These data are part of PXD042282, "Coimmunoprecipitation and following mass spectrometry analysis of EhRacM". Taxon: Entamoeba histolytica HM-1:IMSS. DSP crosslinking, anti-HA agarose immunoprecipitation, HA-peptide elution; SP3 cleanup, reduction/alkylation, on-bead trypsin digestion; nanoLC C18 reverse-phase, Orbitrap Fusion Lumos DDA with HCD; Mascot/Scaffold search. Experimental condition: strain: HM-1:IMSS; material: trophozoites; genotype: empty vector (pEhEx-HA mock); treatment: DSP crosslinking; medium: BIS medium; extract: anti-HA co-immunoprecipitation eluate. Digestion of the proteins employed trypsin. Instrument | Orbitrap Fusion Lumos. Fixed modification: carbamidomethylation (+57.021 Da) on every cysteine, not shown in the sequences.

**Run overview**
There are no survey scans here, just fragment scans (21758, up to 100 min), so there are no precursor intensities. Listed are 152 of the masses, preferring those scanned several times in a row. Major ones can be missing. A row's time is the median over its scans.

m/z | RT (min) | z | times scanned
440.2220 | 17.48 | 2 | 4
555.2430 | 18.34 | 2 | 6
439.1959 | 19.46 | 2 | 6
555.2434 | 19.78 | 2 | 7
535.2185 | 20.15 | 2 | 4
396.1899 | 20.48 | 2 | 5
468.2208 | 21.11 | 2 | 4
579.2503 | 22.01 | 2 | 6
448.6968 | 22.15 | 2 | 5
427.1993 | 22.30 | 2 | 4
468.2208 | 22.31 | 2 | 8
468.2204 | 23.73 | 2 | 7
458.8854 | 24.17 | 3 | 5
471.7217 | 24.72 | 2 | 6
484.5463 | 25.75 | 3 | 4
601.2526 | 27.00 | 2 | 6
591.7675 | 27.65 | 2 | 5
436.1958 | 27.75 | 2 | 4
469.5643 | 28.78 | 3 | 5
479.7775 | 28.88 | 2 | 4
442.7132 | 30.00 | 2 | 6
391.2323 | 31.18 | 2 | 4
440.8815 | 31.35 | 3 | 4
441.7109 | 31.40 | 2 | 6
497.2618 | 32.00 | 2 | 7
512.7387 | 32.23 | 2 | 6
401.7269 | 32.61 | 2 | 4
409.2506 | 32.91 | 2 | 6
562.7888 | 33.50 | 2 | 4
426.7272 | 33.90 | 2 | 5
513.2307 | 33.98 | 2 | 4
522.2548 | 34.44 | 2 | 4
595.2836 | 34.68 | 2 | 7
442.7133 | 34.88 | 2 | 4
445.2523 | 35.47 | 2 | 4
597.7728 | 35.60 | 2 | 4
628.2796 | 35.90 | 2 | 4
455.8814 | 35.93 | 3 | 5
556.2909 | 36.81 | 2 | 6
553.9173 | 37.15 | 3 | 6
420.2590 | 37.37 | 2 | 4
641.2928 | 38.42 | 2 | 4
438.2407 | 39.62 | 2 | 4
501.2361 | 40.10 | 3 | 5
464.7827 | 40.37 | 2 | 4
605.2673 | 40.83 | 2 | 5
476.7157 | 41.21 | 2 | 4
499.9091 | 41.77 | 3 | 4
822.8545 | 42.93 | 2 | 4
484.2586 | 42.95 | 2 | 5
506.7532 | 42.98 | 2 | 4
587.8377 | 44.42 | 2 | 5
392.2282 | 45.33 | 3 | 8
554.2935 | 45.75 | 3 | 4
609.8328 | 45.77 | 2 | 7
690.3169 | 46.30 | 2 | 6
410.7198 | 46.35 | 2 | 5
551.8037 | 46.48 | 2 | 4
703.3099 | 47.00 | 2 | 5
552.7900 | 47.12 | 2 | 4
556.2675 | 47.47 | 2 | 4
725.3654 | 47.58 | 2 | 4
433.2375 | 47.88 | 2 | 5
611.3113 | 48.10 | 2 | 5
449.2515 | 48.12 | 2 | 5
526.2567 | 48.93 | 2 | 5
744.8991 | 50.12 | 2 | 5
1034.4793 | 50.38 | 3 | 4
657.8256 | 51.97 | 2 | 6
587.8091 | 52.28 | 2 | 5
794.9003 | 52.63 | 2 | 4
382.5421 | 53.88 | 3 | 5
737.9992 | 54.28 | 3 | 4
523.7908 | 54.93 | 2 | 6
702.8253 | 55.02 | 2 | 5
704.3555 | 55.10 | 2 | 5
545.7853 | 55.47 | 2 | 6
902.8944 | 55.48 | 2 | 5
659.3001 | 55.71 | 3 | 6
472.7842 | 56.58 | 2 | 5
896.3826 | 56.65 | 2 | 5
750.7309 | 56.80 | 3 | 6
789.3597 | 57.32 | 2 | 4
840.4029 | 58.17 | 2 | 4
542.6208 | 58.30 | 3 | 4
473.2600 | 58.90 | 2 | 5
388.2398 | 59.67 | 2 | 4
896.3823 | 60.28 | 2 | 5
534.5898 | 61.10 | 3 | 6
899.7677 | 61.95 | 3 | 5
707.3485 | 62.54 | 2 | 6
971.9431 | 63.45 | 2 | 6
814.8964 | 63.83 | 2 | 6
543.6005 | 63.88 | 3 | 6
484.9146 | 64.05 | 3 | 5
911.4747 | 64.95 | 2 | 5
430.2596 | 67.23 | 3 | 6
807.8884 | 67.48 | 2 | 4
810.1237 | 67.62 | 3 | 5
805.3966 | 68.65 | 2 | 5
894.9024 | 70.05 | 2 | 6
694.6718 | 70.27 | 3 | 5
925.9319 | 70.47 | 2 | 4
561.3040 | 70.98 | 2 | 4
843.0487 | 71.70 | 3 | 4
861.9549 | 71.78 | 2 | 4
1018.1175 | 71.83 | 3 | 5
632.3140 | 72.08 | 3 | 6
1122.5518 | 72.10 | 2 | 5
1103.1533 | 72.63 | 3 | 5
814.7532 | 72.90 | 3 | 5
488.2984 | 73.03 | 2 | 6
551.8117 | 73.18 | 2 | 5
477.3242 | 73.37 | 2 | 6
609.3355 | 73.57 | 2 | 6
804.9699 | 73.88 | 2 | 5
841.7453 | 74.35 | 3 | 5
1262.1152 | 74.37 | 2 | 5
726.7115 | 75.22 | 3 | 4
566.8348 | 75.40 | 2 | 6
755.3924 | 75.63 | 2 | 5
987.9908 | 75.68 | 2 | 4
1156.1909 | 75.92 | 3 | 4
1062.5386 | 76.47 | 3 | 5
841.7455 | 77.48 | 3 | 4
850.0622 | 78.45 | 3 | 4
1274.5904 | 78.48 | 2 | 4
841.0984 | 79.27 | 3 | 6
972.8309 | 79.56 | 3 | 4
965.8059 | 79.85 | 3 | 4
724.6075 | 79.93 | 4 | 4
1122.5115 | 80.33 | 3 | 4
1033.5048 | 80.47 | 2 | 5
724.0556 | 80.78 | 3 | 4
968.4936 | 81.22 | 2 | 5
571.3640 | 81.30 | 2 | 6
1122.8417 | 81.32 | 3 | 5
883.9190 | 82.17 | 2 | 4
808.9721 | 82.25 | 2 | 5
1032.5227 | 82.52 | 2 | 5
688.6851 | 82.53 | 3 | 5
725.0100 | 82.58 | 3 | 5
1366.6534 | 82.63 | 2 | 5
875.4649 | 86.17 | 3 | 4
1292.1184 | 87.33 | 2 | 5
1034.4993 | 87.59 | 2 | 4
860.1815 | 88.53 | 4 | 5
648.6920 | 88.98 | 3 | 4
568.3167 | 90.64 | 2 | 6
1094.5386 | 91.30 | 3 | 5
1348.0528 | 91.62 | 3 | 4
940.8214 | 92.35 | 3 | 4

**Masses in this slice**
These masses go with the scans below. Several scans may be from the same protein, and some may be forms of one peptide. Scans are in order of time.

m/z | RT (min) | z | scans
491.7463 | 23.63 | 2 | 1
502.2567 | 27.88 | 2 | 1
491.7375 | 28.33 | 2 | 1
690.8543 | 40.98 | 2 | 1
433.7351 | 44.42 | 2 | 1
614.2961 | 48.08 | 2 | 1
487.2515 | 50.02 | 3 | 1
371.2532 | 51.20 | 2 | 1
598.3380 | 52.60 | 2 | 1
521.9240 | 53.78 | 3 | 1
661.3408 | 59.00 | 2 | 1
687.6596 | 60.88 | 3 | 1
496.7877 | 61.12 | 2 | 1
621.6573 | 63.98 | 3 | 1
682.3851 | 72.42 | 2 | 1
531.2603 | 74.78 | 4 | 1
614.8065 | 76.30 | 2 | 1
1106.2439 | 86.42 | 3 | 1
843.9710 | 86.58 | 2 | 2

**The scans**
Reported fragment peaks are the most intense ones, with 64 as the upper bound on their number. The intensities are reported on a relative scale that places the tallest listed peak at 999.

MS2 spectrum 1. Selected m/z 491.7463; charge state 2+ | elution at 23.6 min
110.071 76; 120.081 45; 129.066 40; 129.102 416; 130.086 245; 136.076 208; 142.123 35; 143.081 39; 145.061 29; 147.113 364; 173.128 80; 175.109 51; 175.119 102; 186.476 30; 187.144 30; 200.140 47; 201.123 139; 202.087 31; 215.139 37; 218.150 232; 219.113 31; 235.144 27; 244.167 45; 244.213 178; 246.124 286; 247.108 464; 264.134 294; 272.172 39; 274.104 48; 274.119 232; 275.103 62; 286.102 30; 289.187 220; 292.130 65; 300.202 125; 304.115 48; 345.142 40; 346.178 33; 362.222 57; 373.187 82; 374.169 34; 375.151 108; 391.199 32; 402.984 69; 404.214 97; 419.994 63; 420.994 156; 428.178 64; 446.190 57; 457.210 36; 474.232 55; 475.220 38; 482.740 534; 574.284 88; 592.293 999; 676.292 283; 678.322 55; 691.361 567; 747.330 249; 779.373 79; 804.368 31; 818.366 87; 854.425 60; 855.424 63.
Annotation:
m/z 147.11: y1
m/z 218.15: y2
m/z 289.19: y3
m/z 404.21: y4
m/z 246.12: y5^2
m/z 592.29: y6
m/z 691.36: y7
m/z 854.43: y8
m/z 292.13: b2
m/z 391.20: b3
m/z 129.10: y1-H2O
m/z 130.09: y1-NH3
m/z 200.14: y2-H2O
m/z 201.12: y2-NH3
m/z 574.28: y6-H2O
m/z 274.12: b2-H2O
m/z 275.10: b2-NH3
m/z 373.19: b3-H2O
m/z 374.17: b3-NH3
m/z 474.23: b4-H2O
m/z 475.22: b4-NH3
m/z 676.29: b6-H2O
m/z 747.33: b7-H2O
m/z 818.37: b8-H2O
m/z 264.13: a2
m/z 482.74: precursor-H2O^2
m/z 143.08: AA internal
m/z 274.10: SDA internal
m/z 286.10: TSD-H2O internal
m/z 304.12: TSD internal
m/z 345.14: SDAA internal
m/z 375.15: TSDA internal
m/z 136.08: imm Y
m/z 855.42: y8 13C
Proposed peptide: QYVTSDAAK
Estimated probability: 0.99
Not ruled out: none

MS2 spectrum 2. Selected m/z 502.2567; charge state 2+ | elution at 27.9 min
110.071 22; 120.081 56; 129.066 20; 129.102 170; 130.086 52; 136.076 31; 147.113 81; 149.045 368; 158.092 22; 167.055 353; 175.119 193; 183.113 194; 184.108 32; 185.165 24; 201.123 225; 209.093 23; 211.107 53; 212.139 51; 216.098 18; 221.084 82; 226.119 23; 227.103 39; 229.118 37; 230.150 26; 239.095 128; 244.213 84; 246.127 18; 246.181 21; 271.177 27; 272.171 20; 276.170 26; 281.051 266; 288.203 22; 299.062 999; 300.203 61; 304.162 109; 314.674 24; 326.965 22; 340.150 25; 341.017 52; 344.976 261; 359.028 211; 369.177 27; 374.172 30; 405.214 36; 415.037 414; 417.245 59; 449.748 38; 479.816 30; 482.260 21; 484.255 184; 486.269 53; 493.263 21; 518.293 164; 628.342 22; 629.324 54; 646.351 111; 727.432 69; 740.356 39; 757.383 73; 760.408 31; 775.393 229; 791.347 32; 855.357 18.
Annotation:
m/z 175.12: y1
m/z 304.16: y2
m/z 417.25: y3
m/z 518.29: y4
m/z 646.35: y5
m/z 775.39: y6
m/z 229.12: b2
m/z 158.09: y1-NH3
m/z 628.34: y5-H2O
m/z 629.32: y5-NH3
m/z 314.67: y5-H2O^2
m/z 757.38: y6-H2O
m/z 211.11: b2-H2O
m/z 340.15: b3-H2O
m/z 201.12: a2
Proposed peptide: EVEQTIER
Estimated probability: 0.99
Not ruled out: none

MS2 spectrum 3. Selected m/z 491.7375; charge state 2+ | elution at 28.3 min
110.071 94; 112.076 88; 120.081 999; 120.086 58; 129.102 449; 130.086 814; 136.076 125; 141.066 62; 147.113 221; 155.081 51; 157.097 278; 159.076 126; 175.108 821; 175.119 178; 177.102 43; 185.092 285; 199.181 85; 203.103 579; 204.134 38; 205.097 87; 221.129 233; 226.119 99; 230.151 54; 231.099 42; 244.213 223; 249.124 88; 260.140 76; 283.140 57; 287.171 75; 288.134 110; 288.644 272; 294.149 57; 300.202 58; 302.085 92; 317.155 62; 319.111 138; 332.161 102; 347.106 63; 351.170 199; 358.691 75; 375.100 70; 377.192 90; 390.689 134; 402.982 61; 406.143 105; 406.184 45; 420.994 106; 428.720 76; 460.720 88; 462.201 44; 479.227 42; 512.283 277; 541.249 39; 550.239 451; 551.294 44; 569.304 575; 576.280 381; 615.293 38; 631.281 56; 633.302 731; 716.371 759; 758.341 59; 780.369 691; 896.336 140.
Annotation:
m/z 147.11: y1
m/z 294.15: y2
m/z 351.17: y3
m/z 479.23: y4
m/z 576.28: y5
m/z 288.64: y5^2
m/z 633.30: y6
m/z 317.16: y6^2
m/z 780.37: y7
m/z 390.69: y7^2
m/z 203.10: b2
m/z 129.10: y1-H2O
m/z 130.09: y1-NH3
m/z 230.15: y2-CH4SO
m/z 287.17: y3-CH4SO
m/z 462.20: y4-NH3
m/z 512.28: y5-CH4SO
m/z 569.30: y6-CH4SO
m/z 716.37: y7-CH4SO
m/z 358.69: y7-CH4SO^2
m/z 185.09: b2-H2O
m/z 332.16: b3-H2O
m/z 175.11: a2
m/z 155.08: GP internal
m/z 177.10: FG-CO internal
m/z 205.10: FG internal
m/z 221.13: TF-CO internal
m/z 226.12: PQ internal
m/z 249.12: TF internal
m/z 283.14: GPQ internal
m/z 120.08: imm F
Proposed peptide: TTFGPQGM[Oxidation]K
Estimated probability: 0.99
Not ruled out: none

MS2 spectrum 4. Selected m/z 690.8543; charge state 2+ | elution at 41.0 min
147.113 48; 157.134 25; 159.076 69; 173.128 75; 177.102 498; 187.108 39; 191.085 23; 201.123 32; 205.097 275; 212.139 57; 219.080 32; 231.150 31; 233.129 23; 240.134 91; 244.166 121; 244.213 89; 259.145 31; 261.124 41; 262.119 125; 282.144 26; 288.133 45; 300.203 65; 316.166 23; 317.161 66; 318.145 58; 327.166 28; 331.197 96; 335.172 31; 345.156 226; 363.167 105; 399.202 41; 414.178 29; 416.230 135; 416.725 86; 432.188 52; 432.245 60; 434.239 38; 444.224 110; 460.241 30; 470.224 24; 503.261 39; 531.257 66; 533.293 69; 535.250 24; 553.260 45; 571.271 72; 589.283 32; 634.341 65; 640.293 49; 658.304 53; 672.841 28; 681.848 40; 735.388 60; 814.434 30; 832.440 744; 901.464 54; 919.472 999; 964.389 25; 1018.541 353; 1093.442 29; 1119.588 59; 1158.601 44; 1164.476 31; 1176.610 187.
Annotation:
m/z 147.11: y1
m/z 244.17: y2
m/z 331.20: y3
m/z 432.25: y4
m/z 533.29: y5
m/z 634.34: y6
m/z 735.39: y7
m/z 832.44: y8
m/z 416.73: y8^2
m/z 919.47: y9
m/z 460.24: y9^2
m/z 1018.54: y10
m/z 1119.59: y11
m/z 1176.61: y12
m/z 205.10: b2
m/z 262.12: b3
m/z 363.17: b4
m/z 814.43: y8-H2O
m/z 901.46: y9-H2O
m/z 1158.60: y12-H2O
m/z 345.16: b4-H2O
m/z 444.22: b5-H2O
m/z 531.26: b6-H2O
m/z 177.10: a2
m/z 335.17: a4
m/z 681.85: precursor-H2O^2
m/z 159.08: GT internal
m/z 173.13: TV-CO internal
m/z 187.11: VS internal
m/z 201.12: TV internal
m/z 589.28: PTTTTS internal
Proposed peptide: GFGTVSPTTTTSPK
Estimated probability: 0.99
Not ruled out: none

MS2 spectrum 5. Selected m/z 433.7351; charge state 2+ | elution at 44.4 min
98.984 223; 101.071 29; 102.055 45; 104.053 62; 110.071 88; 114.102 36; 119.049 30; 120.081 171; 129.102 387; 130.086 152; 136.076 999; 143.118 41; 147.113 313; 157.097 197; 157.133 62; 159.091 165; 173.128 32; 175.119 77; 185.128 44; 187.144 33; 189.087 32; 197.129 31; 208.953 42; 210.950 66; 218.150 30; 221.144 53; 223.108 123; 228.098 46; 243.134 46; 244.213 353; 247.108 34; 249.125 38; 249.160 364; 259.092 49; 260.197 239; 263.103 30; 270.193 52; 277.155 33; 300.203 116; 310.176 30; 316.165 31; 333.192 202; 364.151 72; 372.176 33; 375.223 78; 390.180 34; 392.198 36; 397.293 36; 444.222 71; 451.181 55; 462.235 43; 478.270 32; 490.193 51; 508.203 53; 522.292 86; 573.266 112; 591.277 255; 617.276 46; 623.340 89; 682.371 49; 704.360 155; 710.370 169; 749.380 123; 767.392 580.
Annotation:
m/z 147.11: y1
m/z 260.20: y2
m/z 375.22: y3
m/z 522.29: y4
m/z 623.34: y5
m/z 710.37: y6
m/z 767.39: y7
m/z 157.10: b2
m/z 130.09: y1-NH3
m/z 749.38: y7-H2O
m/z 129.10: a2
m/z 364.15: TFD internal
m/z 451.18: STFD internal
m/z 120.08: imm F
Proposed peptide: VGSTFDLK
Estimated probability: 0.99
Not ruled out: none

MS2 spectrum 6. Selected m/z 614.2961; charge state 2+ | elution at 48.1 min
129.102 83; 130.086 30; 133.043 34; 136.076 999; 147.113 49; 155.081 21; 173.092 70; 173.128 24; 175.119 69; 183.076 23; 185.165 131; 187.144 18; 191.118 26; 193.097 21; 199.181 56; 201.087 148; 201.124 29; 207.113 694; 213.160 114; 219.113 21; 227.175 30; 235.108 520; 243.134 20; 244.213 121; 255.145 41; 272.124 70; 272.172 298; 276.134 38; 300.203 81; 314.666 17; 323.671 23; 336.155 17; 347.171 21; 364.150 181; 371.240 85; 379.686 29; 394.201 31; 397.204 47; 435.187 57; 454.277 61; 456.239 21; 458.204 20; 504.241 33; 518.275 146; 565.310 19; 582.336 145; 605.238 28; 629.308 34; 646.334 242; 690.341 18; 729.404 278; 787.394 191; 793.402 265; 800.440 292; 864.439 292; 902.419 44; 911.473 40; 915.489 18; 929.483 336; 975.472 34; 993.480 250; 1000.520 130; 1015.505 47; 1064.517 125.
Annotation:
m/z 175.12: y1
m/z 272.17: y2
m/z 371.24: y3
m/z 518.28: y4
m/z 646.33: y5
m/z 323.67: y5^2
m/z 793.40: y6
m/z 397.20: y6^2
m/z 864.44: y7
m/z 993.48: y8
m/z 1064.52: y9
m/z 235.11: b2
m/z 364.15: b3
m/z 435.19: b4
m/z 255.15: y2-NH3
m/z 454.28: y4-CH4SO
m/z 582.34: y5-CH4SO
m/z 629.31: y5-NH3
m/z 729.40: y6-CH4SO
m/z 800.44: y7-CH4SO
m/z 929.48: y8-CH4SO
m/z 975.47: y8-H2O
m/z 1000.52: y9-CH4SO
m/z 207.11: a2
m/z 336.16: a3
m/z 173.09: AE-CO internal
m/z 183.08: AE-H2O internal
m/z 191.12: AF-CO internal
m/z 201.09: AE internal
m/z 219.11: AF internal
m/z 272.12: AEA internal
m/z 276.13: FQ internal
m/z 347.17: AFQ internal
m/z 136.08: imm Y
Proposed peptide: YAEAFQM[Oxidation]VPR
Estimated probability: 0.99
Not ruled out: none
Looks chimeric with: VLLDPSVGGNEK/2 at m/z 614.33, with y1 147.11, b2 213.16, y5 504.24, y7 690.34, y8 787.39, y9 902.42, y10 1015.51

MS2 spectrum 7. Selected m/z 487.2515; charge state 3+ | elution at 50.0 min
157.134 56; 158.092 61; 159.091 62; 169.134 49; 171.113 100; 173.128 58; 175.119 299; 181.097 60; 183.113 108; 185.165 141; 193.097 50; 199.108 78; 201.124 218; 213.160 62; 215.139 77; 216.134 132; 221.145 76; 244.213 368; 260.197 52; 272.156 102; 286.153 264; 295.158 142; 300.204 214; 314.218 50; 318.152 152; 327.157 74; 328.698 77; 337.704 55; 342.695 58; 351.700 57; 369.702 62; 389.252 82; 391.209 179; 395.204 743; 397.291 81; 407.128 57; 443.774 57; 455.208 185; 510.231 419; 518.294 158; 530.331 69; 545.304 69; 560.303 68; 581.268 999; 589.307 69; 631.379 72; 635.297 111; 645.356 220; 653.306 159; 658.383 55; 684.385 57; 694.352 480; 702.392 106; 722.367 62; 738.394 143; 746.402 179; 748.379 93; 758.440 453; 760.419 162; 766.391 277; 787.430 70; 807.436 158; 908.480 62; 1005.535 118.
Annotation:
m/z 175.12: y1
m/z 395.20: y3
m/z 510.23: y4
m/z 581.27: y5
m/z 694.35: y6
m/z 807.44: y7
m/z 908.48: y8
m/z 1005.54: y9
m/z 318.15: b3
m/z 455.21: b4
m/z 653.31: b6
m/z 327.16: b6^2
m/z 766.39: b7
m/z 158.09: y1-NH3
m/z 391.21: b4-CH4SO
m/z 589.31: b6-CH4SO
m/z 635.30: b6-H2O
m/z 702.39: b7-CH4SO
m/z 748.38: b7-H2O
m/z 738.39: a7
m/z 171.11: GL internal
m/z 181.10: PT-H2O internal
m/z 199.11: PT internal
m/z 215.14: TI internal
Proposed peptide: M[Oxidation]GLHPTIIADGYR
Estimated probability: 0.99
Not ruled out: none

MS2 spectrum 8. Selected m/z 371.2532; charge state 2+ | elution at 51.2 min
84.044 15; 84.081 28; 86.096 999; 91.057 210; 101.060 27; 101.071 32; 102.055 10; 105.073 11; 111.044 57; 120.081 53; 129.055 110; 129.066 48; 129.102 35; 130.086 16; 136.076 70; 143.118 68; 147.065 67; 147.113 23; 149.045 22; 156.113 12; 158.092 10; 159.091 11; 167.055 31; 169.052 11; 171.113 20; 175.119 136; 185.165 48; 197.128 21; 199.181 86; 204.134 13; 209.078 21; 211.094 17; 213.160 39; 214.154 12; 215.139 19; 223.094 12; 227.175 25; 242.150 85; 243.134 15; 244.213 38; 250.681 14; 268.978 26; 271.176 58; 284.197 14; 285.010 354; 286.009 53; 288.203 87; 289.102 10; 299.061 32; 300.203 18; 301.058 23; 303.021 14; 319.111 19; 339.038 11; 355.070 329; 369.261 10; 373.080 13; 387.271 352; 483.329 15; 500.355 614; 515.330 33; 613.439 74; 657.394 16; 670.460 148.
Annotation:
m/z 175.12: y1
m/z 288.20: y2
m/z 387.27: y3
m/z 500.36: y4
m/z 250.68: y4^2
m/z 613.44: y5
m/z 670.46: y6
m/z 129.07: b2
m/z 242.15: b3
m/z 158.09: y1-NH3
m/z 271.18: y2-NH3
m/z 369.26: y3-H2O
m/z 483.33: y4-NH3
m/z 101.07: a2
m/z 214.15: a3
m/z 143.12: GI-CO internal
m/z 171.11: GI internal
m/z 185.17: IV-CO internal
m/z 199.18: II-CO internal
m/z 213.16: IV internal
m/z 227.18: II internal
m/z 284.20: GII internal
m/z 86.10: imm L/I
Proposed peptide: AGIIVIR
Estimated probability: 0.99
Not ruled out: none

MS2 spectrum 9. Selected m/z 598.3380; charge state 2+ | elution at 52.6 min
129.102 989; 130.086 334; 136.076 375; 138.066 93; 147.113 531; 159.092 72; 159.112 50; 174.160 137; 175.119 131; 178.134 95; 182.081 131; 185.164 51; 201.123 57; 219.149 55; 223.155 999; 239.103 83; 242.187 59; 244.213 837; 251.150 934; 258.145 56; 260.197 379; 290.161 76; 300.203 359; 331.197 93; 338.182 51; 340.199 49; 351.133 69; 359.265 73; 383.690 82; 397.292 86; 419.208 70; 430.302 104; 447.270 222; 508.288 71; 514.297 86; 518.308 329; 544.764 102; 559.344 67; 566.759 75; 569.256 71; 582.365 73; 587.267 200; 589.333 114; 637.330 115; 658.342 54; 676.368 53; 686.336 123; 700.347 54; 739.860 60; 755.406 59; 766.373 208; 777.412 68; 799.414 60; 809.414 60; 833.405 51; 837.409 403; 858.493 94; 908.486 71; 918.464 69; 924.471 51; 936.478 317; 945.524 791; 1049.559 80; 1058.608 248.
Annotation:
m/z 147.11: y1
m/z 260.20: y2
m/z 359.27: y3
m/z 430.30: y4
m/z 559.34: y5
m/z 858.49: y8
m/z 945.52: y9
m/z 1058.61: y10
m/z 251.15: b2
m/z 338.18: b3
m/z 508.29: b5
m/z 637.33: b6
m/z 766.37: b7
m/z 383.69: b7^2
m/z 837.41: b8
m/z 419.21: b8^2
m/z 936.48: b9
m/z 1049.56: b10
m/z 129.10: y1-H2O
m/z 130.09: y1-NH3
m/z 242.19: y2-H2O
m/z 918.46: b9-H2O
m/z 223.16: a2
m/z 809.41: a8
m/z 908.49: a9
m/z 589.33: precursor-H2O^2
m/z 201.12: LS internal
m/z 258.15: LSG internal
Proposed peptide: HLSGLEEAVLK
Estimated probability: 0.99
Not ruled out: none

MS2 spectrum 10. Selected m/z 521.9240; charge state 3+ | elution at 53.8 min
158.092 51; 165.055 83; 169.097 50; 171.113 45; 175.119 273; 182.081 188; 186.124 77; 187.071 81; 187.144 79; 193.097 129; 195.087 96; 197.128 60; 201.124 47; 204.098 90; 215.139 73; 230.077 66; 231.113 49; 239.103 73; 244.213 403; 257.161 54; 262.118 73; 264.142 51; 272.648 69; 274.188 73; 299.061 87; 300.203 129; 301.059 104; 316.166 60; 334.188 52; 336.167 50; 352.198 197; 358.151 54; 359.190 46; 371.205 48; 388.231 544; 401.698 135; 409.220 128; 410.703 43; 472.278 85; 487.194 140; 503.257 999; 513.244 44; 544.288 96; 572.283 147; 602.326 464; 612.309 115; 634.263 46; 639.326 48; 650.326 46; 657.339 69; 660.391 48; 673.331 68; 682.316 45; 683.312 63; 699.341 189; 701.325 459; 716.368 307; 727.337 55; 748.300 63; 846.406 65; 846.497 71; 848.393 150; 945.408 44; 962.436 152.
Annotation:
m/z 175.12: y1
m/z 274.19: y2
m/z 388.23: y3
m/z 503.26: y4
m/z 602.33: y5
m/z 716.37: y6
m/z 215.14: b2
m/z 352.20: b3
m/z 409.22: b4
m/z 572.28: b5
m/z 701.33: b6
m/z 848.39: b7
m/z 962.44: b8
m/z 158.09: y1-NH3
m/z 257.16: y2-NH3
m/z 371.21: y3-NH3
m/z 699.34: y6-NH3
m/z 846.41: y7-NH3
m/z 197.13: b2-H2O
m/z 334.19: b3-H2O
m/z 683.31: b6-H2O
m/z 945.41: b8-NH3
m/z 187.14: a2
m/z 544.29: a5
m/z 673.33: a6
m/z 195.09: HG internal
m/z 230.08: DN internal
m/z 262.12: FN internal
m/z 358.15: HGY internal
m/z 487.19: HGYE internal
Proposed peptide: TLHGYEFNVDNVR
Estimated probability: 0.99
Not ruled out: none

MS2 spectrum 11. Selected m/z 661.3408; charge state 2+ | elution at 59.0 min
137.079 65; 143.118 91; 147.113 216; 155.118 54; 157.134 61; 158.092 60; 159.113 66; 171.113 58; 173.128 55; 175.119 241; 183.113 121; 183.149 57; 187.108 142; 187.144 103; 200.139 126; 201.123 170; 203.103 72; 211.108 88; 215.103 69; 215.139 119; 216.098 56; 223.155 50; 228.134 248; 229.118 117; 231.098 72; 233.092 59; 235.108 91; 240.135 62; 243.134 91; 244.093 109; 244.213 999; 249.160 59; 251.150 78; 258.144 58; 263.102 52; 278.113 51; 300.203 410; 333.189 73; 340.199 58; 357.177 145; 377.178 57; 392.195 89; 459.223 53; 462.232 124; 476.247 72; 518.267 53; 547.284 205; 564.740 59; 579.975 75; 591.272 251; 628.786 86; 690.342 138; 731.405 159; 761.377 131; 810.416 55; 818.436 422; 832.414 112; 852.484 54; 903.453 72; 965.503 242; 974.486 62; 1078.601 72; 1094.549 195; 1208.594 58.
Annotation:
m/z 175.12: y1
m/z 377.18: y3
m/z 476.25: y4
m/z 547.28: y5
m/z 731.41: y7
m/z 818.44: y8
m/z 965.50: y9
m/z 1094.55: y10
m/z 1208.59: y11
m/z 228.13: b2
m/z 357.18: b3
m/z 591.27: b5
m/z 158.09: y1-NH3
m/z 459.22: y4-NH3
m/z 211.11: b2-NH3
m/z 200.14: a2
m/z 240.14: AVS-H2O internal
m/z 258.14: AVS internal
Proposed peptide: LNEFSAIAVSDR
Estimated probability: 0.99
Not ruled out: none

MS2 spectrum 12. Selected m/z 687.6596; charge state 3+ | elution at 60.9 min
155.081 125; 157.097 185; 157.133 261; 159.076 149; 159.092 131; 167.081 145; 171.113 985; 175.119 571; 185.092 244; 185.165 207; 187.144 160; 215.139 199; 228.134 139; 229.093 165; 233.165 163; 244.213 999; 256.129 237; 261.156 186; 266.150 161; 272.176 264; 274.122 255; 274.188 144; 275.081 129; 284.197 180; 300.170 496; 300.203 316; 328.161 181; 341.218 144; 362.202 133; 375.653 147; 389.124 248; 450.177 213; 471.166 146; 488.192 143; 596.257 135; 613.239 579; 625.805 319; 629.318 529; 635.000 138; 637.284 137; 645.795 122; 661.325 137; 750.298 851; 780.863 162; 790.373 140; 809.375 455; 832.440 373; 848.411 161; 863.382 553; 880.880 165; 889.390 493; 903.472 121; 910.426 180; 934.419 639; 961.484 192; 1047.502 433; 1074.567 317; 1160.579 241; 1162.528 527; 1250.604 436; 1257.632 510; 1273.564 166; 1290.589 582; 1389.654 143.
Annotation:
m/z 175.12: y1
m/z 450.18: y3
m/z 613.24: y4
m/z 750.30: y5
m/z 375.65: y5^2
m/z 863.38: y6
m/z 934.42: y7
m/z 1047.50: y8
m/z 1162.53: y9
m/z 1290.59: y10
m/z 645.80: y10^2
m/z 1389.65: y11
m/z 780.86: y13^2
m/z 809.38: y14^2
m/z 889.39: y15^2
m/z 171.11: b2
m/z 284.20: b3
m/z 1273.56: y10-NH3
m/z 637.28: y10-NH3^2
m/z 880.88: y15-NH3^2
m/z 228.13: VQ internal
m/z 229.09: GGN internal
m/z 274.12: IC internal
m/z 275.08: CGG internal
m/z 328.16: GGNV internal
m/z 389.12: CGGN internal
Proposed peptide: AVICGGNVQDLALHYCDR
Estimated probability: 0.99
Not ruled out: none

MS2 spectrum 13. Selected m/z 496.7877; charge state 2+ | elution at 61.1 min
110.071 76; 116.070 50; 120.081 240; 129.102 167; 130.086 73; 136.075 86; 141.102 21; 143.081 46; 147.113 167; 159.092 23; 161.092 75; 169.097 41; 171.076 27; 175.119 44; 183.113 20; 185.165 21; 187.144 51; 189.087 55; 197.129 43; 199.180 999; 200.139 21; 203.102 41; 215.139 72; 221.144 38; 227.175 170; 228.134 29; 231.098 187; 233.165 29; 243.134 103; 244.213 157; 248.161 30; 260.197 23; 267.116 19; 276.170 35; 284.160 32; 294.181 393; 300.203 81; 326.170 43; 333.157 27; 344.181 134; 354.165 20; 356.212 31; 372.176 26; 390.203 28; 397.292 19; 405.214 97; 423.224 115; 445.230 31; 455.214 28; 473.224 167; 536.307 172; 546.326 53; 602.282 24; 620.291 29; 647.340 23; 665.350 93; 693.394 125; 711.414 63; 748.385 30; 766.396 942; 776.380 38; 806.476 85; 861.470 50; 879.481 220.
Annotation:
m/z 147.11: y1
m/z 294.18: y2
m/z 423.22: y3
m/z 536.31: y4
m/z 665.35: y5
m/z 766.40: y6
m/z 879.48: y7
m/z 227.18: b2
m/z 129.10: y1-H2O
m/z 130.09: y1-NH3
m/z 276.17: y2-H2O
m/z 405.21: y3-H2O
m/z 647.34: y5-H2O
m/z 748.39: y6-H2O
m/z 861.47: y7-H2O
m/z 199.18: a2
m/z 187.14: IT-CO internal
m/z 197.13: IT-H2O internal
m/z 203.10: TE-CO internal
m/z 215.14: IT internal
m/z 231.10: TE internal
m/z 243.13: EL internal
m/z 326.17: ITE-H2O internal
m/z 344.18: ITE internal
m/z 354.17: ELE-H2O internal
m/z 372.18: ELE internal
m/z 390.20: LEF internal
m/z 473.22: TELE internal
m/z 120.08: imm F
Proposed peptide: IITELEFK
Estimated probability: 0.99
Not ruled out: none

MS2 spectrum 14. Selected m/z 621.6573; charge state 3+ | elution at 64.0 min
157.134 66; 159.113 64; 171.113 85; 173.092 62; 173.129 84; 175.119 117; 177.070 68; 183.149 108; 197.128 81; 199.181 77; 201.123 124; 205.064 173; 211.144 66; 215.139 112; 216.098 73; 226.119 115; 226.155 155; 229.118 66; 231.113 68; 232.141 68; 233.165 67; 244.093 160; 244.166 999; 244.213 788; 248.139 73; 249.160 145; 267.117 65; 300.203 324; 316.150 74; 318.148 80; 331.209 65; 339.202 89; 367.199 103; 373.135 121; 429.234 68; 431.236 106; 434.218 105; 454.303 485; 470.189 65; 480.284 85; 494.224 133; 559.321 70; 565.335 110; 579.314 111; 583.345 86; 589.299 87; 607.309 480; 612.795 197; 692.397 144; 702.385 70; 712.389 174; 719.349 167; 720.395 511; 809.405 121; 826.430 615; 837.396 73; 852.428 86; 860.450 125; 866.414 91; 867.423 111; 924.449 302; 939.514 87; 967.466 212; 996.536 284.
Annotation:
m/z 244.17: y2
m/z 454.30: y4
m/z 583.35: y5
m/z 712.39: y6
m/z 826.43: y7
m/z 939.51: y8
m/z 996.54: y9
m/z 494.22: b4
m/z 607.31: b5
m/z 720.40: b6
m/z 867.42: b7
m/z 434.22: b7^2
m/z 924.45: b8
m/z 226.16: y2-H2O
m/z 565.34: y5-H2O
m/z 809.41: y7-NH3
m/z 589.30: b5-H2O
m/z 702.39: b6-H2O
m/z 860.45: b8-CH4SO
m/z 579.31: a5
m/z 692.40: a6
m/z 171.11: GL internal
m/z 177.07: M[Oxidation]G-CO internal
m/z 183.15: PL-CO internal
m/z 201.12: DL-CO internal
m/z 205.06: M[Oxidation]G internal
m/z 211.14: PL internal
m/z 216.10: NE-CO internal
m/z 229.12: DL internal
m/z 244.09: NE internal
m/z 316.15: SDL internal
m/z 318.15: IM[Oxidation]G internal
m/z 373.14: NEE internal
m/z 429.23: SDLI internal
m/z 470.19: NEEP internal
Proposed peptide: KYSDLIM[Oxidation]GLNEEPLPK
Estimated probability: 0.99
Not ruled out: none

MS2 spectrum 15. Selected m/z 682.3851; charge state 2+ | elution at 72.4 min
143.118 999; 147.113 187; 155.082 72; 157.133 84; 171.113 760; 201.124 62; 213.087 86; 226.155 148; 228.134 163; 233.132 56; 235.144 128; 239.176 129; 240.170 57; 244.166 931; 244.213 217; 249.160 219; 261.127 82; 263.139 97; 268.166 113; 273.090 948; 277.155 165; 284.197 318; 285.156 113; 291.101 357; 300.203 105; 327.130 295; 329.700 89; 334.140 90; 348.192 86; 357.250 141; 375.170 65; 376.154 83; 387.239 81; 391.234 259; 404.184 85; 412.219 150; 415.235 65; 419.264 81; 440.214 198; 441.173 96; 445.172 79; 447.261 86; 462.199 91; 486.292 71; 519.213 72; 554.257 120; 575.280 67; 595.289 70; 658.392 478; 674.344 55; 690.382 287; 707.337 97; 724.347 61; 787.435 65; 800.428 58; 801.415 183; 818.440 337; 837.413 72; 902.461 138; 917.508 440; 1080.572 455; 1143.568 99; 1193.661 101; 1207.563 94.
Annotation:
m/z 147.11: y1
m/z 244.17: y2
m/z 357.25: y3
m/z 486.29: y4
m/z 690.38: y6
m/z 818.44: y7
m/z 917.51: y8
m/z 1080.57: y9
m/z 1193.66: y10
m/z 171.11: b2
m/z 284.20: b3
m/z 447.26: b4
m/z 226.16: y2-H2O
m/z 800.43: y7-H2O
m/z 801.42: y7-NH3
m/z 143.12: a2
m/z 419.26: a4
m/z 228.13: VQ internal
m/z 235.14: YV-CO internal
m/z 249.16: IY-CO internal
m/z 263.14: YV internal
m/z 277.16: IY internal
m/z 334.14: GFE internal
m/z 348.19: AIY internal
m/z 462.20: QGFE internal
Proposed peptide: VAIYVQGFELPK
Estimated probability: 0.99
Not ruled out: none
Looks chimeric with: GINPDNIIGTM[Oxidation]DEPGIFPK/3 at m/z 682.01, with b3 285.16, y3 391.23, y6 658.39, y7 787.44, y8 902.46, y11 1207.56

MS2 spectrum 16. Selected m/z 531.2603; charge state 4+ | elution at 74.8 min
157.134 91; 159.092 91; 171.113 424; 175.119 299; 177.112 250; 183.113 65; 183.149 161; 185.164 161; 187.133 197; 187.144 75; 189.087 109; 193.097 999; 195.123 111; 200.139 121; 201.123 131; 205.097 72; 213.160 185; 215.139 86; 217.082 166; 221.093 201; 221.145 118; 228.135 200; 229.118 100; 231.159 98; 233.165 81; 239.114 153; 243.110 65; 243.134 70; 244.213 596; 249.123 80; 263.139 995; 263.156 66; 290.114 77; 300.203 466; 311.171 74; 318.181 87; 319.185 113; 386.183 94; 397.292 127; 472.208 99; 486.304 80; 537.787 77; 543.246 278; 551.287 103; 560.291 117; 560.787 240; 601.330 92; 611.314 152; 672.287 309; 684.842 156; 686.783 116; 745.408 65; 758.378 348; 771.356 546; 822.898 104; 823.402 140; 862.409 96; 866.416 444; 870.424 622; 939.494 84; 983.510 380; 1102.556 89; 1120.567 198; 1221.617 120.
Annotation:
m/z 175.12: y1
m/z 472.21: y3
m/z 543.25: y4
m/z 672.29: y5
m/z 771.36: y6
m/z 386.18: y6^2
m/z 870.42: y7
m/z 983.51: y8
m/z 1120.57: y9
m/z 560.79: y9^2
m/z 1221.62: y10
m/z 611.31: y10^2
m/z 684.84: y11^2
m/z 758.38: y12^2
m/z 822.90: y13^2
m/z 866.42: y14^2
m/z 171.11: b2
m/z 228.14: b3
m/z 1102.56: y9-H2O
m/z 200.14: a3
m/z 185.16: LV-CO internal
m/z 189.09: SE-CO internal
m/z 193.10: GY-CO internal
m/z 201.12: VE-CO internal
m/z 213.16: LV internal
m/z 217.08: SE internal
m/z 221.09: GY internal
m/z 229.12: VE internal
m/z 239.11: TH internal
m/z 249.12: FT internal
m/z 823.40: y13^2 13C
Proposed peptide: VAGYSEFFTHLVVEACHR
Estimated probability: 0.99
Not ruled out: none

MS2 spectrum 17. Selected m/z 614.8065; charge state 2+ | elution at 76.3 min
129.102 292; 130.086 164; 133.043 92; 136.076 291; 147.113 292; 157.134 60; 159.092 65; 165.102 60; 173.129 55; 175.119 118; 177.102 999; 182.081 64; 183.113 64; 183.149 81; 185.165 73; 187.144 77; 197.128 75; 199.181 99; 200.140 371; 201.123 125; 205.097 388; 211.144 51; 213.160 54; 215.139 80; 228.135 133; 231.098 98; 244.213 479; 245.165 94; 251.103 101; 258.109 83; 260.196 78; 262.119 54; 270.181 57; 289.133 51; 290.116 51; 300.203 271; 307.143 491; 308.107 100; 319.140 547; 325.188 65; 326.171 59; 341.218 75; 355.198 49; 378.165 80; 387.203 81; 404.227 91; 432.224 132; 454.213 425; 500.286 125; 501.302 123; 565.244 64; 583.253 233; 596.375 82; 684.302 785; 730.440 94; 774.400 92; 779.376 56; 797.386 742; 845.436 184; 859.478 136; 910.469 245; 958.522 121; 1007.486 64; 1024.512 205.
Annotation:
m/z 147.11: y1
m/z 307.14: y2
m/z 454.21: y3
m/z 583.25: y4
m/z 684.30: y5
m/z 797.39: y6
m/z 910.47: y7
m/z 1024.51: y8
m/z 205.10: b2
m/z 319.14: b3
m/z 432.22: b4
m/z 129.10: y1-H2O
m/z 130.09: y1-NH3
m/z 289.13: y2-H2O
m/z 290.12: y2-NH3
m/z 565.24: y4-H2O
m/z 779.38: y6-H2O
m/z 1007.49: y8-NH3
m/z 177.10: a2
m/z 404.23: a4
m/z 187.14: LT-CO internal
m/z 197.13: LT-H2O internal
m/z 200.14: NL-CO internal
m/z 215.14: LT internal
m/z 228.14: NL internal
m/z 231.10: TE internal
m/z 262.12: FN internal
m/z 308.11: FC internal
m/z 341.22: NLL internal
m/z 378.17: TEF internal
m/z 133.04: imm C(cam)
Proposed peptide: GFNLLTEFCK
Estimated probability: 0.99
Not ruled out: none

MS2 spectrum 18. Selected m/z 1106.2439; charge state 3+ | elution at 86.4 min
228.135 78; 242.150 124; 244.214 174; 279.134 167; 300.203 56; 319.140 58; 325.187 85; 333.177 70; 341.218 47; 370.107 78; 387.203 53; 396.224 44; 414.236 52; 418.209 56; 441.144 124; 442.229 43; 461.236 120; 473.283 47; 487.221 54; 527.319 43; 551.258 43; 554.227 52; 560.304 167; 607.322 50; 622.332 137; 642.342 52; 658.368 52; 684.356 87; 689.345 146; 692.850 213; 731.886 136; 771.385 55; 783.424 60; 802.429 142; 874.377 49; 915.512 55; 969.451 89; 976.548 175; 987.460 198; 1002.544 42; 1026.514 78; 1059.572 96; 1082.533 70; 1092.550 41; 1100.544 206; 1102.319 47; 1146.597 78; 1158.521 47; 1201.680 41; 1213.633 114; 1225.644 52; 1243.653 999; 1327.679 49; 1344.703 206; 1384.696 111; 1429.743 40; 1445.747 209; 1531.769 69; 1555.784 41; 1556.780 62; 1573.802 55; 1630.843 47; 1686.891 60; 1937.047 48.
Annotation:
m/z 333.18: y3
m/z 461.24: y4
m/z 560.30: y5
m/z 689.35: y6
m/z 802.43: y7
m/z 915.51: y8
m/z 1002.54: y9
m/z 1059.57: y10
m/z 1146.60: y11
m/z 1243.65: y12
m/z 622.33: y12^2
m/z 1344.70: y13
m/z 1445.75: y14
m/z 1573.80: y15
m/z 1686.89: y16
m/z 341.22: b4
m/z 527.32: b6
m/z 642.34: b7
m/z 771.39: b8
m/z 987.46: b10
m/z 1100.54: b11
m/z 1213.63: b12
m/z 1327.68: b13
m/z 1384.70: b14
m/z 1531.77: b15
m/z 1630.84: b16
m/z 1225.64: y12-H2O
m/z 1555.78: y15-H2O
m/z 1556.78: y15-NH3
m/z 969.45: b10-H2O
m/z 1082.53: b11-H2O
m/z 228.14: IN internal
m/z 242.15: LQ internal
m/z 319.14: NGF internal
m/z 418.21: NGFV internal
m/z 442.23: PSGSI internal
Proposed peptide: ILGGSVDESEIINGFVLQTTPSGSILEVQDAK
Estimated probability: 0.99
Not ruled out: none

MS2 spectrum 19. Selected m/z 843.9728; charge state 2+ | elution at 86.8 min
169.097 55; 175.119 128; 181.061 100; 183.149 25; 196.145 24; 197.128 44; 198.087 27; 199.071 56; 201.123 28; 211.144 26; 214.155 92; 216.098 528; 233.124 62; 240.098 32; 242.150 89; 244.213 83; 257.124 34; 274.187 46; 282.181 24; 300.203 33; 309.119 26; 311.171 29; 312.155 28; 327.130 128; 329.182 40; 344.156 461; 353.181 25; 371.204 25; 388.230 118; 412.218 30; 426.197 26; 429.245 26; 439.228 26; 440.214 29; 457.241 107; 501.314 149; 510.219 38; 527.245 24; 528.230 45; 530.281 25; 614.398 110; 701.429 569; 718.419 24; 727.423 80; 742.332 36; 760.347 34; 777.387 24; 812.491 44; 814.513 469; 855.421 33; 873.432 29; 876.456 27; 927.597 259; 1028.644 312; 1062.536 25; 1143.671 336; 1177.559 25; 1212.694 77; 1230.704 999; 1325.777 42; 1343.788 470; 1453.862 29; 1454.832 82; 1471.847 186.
Annotation:
m/z 175.12: y1
m/z 274.19: y2
m/z 388.23: y3
m/z 501.31: y4
m/z 614.40: y5
m/z 701.43: y6
m/z 814.51: y7
m/z 927.60: y8
m/z 1028.64: y9
m/z 1143.67: y10
m/z 1230.70: y11
m/z 1343.79: y12
m/z 1471.85: y13
m/z 216.10: b2
m/z 344.16: b3
m/z 457.24: b4
m/z 760.35: b7
m/z 873.43: b8
m/z 371.20: y3-NH3
m/z 1212.69: y11-H2O
m/z 1325.78: y12-H2O
m/z 1454.83: y13-NH3
m/z 727.42: y13-H2O^2
m/z 198.09: b2-H2O
m/z 199.07: b2-NH3
m/z 327.13: b3-NH3
m/z 439.23: b4-H2O
m/z 440.21: b4-NH3
m/z 527.25: b5-NH3
m/z 742.33: b7-H2O
m/z 855.42: b8-H2O
m/z 429.25: a4
m/z 201.12: LS internal
m/z 214.16: QL-CO internal
m/z 242.15: QL internal
m/z 257.12: QQ internal
m/z 311.17: QLS-H2O internal
m/z 329.18: QLS internal
Proposed peptide: SQQLSDTLISLLNVR
Estimated probability: 0.99
Not ruled out: none

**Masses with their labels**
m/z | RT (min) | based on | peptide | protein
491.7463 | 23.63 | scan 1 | QYVTSDAAK | CCT-theta (C4M3N2)
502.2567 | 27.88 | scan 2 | EVEQTIER | Uncharacterized protein (C4M5L2)
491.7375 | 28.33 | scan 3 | TTFGPQGM[Oxidation]K | CCT-theta (C4M3N2)
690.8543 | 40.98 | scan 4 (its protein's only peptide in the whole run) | GFGTVSPTTTTSPK | Translocon-associated protein subunit alpha (C4M944) (rests on one peptide)
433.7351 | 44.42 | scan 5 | VGSTFDLK | CCT-theta (C4M3N2)
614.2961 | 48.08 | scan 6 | YAEAFQM[Oxidation]VPR | CCT-theta (C4M3N2)
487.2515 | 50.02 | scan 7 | M[Oxidation]GLHPTIIADGYR | CCT-theta (C4M3N2)
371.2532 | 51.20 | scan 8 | AGIIVIR | CCT-theta (C4M3N2)
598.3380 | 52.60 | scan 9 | HLSGLEEAVLK | CCT-theta (C4M3N2)
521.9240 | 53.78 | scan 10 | TLHGYEFNVDNVR | CCT-theta (C4M3N2)
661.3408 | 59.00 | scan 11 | LNEFSAIAVSDR | Uncharacterized protein (C4M5L2)
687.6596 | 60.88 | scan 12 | AVICGGNVQDLALHYCDR | CCT-theta (C4M3N2)
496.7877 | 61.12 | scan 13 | IITELEFK | CCT-theta (C4M3N2)
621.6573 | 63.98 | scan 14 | KYSDLIM[Oxidation]GLNEEPLPK | Uncharacterized protein (C4M5L2)
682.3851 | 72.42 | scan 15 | VAIYVQGFELPK | CCT-theta (C4M3N2)
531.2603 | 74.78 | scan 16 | VAGYSEFFTHLVVEACHR | CCT-theta (C4M3N2)
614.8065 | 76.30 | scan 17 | GFNLLTEFCK | Uncharacterized protein (C4M5L2)
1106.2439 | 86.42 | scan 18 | ILGGSVDESEIINGFVLQTTPSGSILEVQDAK | CCT-theta (C4M3N2)
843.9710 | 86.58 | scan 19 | SQQLSDTLISLLNVR | Uncharacterized protein (C4M5L2)

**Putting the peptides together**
- Scans 1, 3, 5, 6, 7, 8, 9, 10, 12, 13, 15, 16 and 18: 13 peptides of CCT-theta (EHI_140600, C4M3N2). These scans cover residues 11-21, 35-43, 53-69, 111-123, 162-192, 196-239, 279-311 and 430-439 of its 538 residues.
- Scans 2, 11, 14, 17 and 19: 5 peptides of Uncharacterized protein (EHI_001980, C4M5L2). These scans cover residues 9-18, 79-94, 149-156, 182-193 and 225-239 of its 283 residues.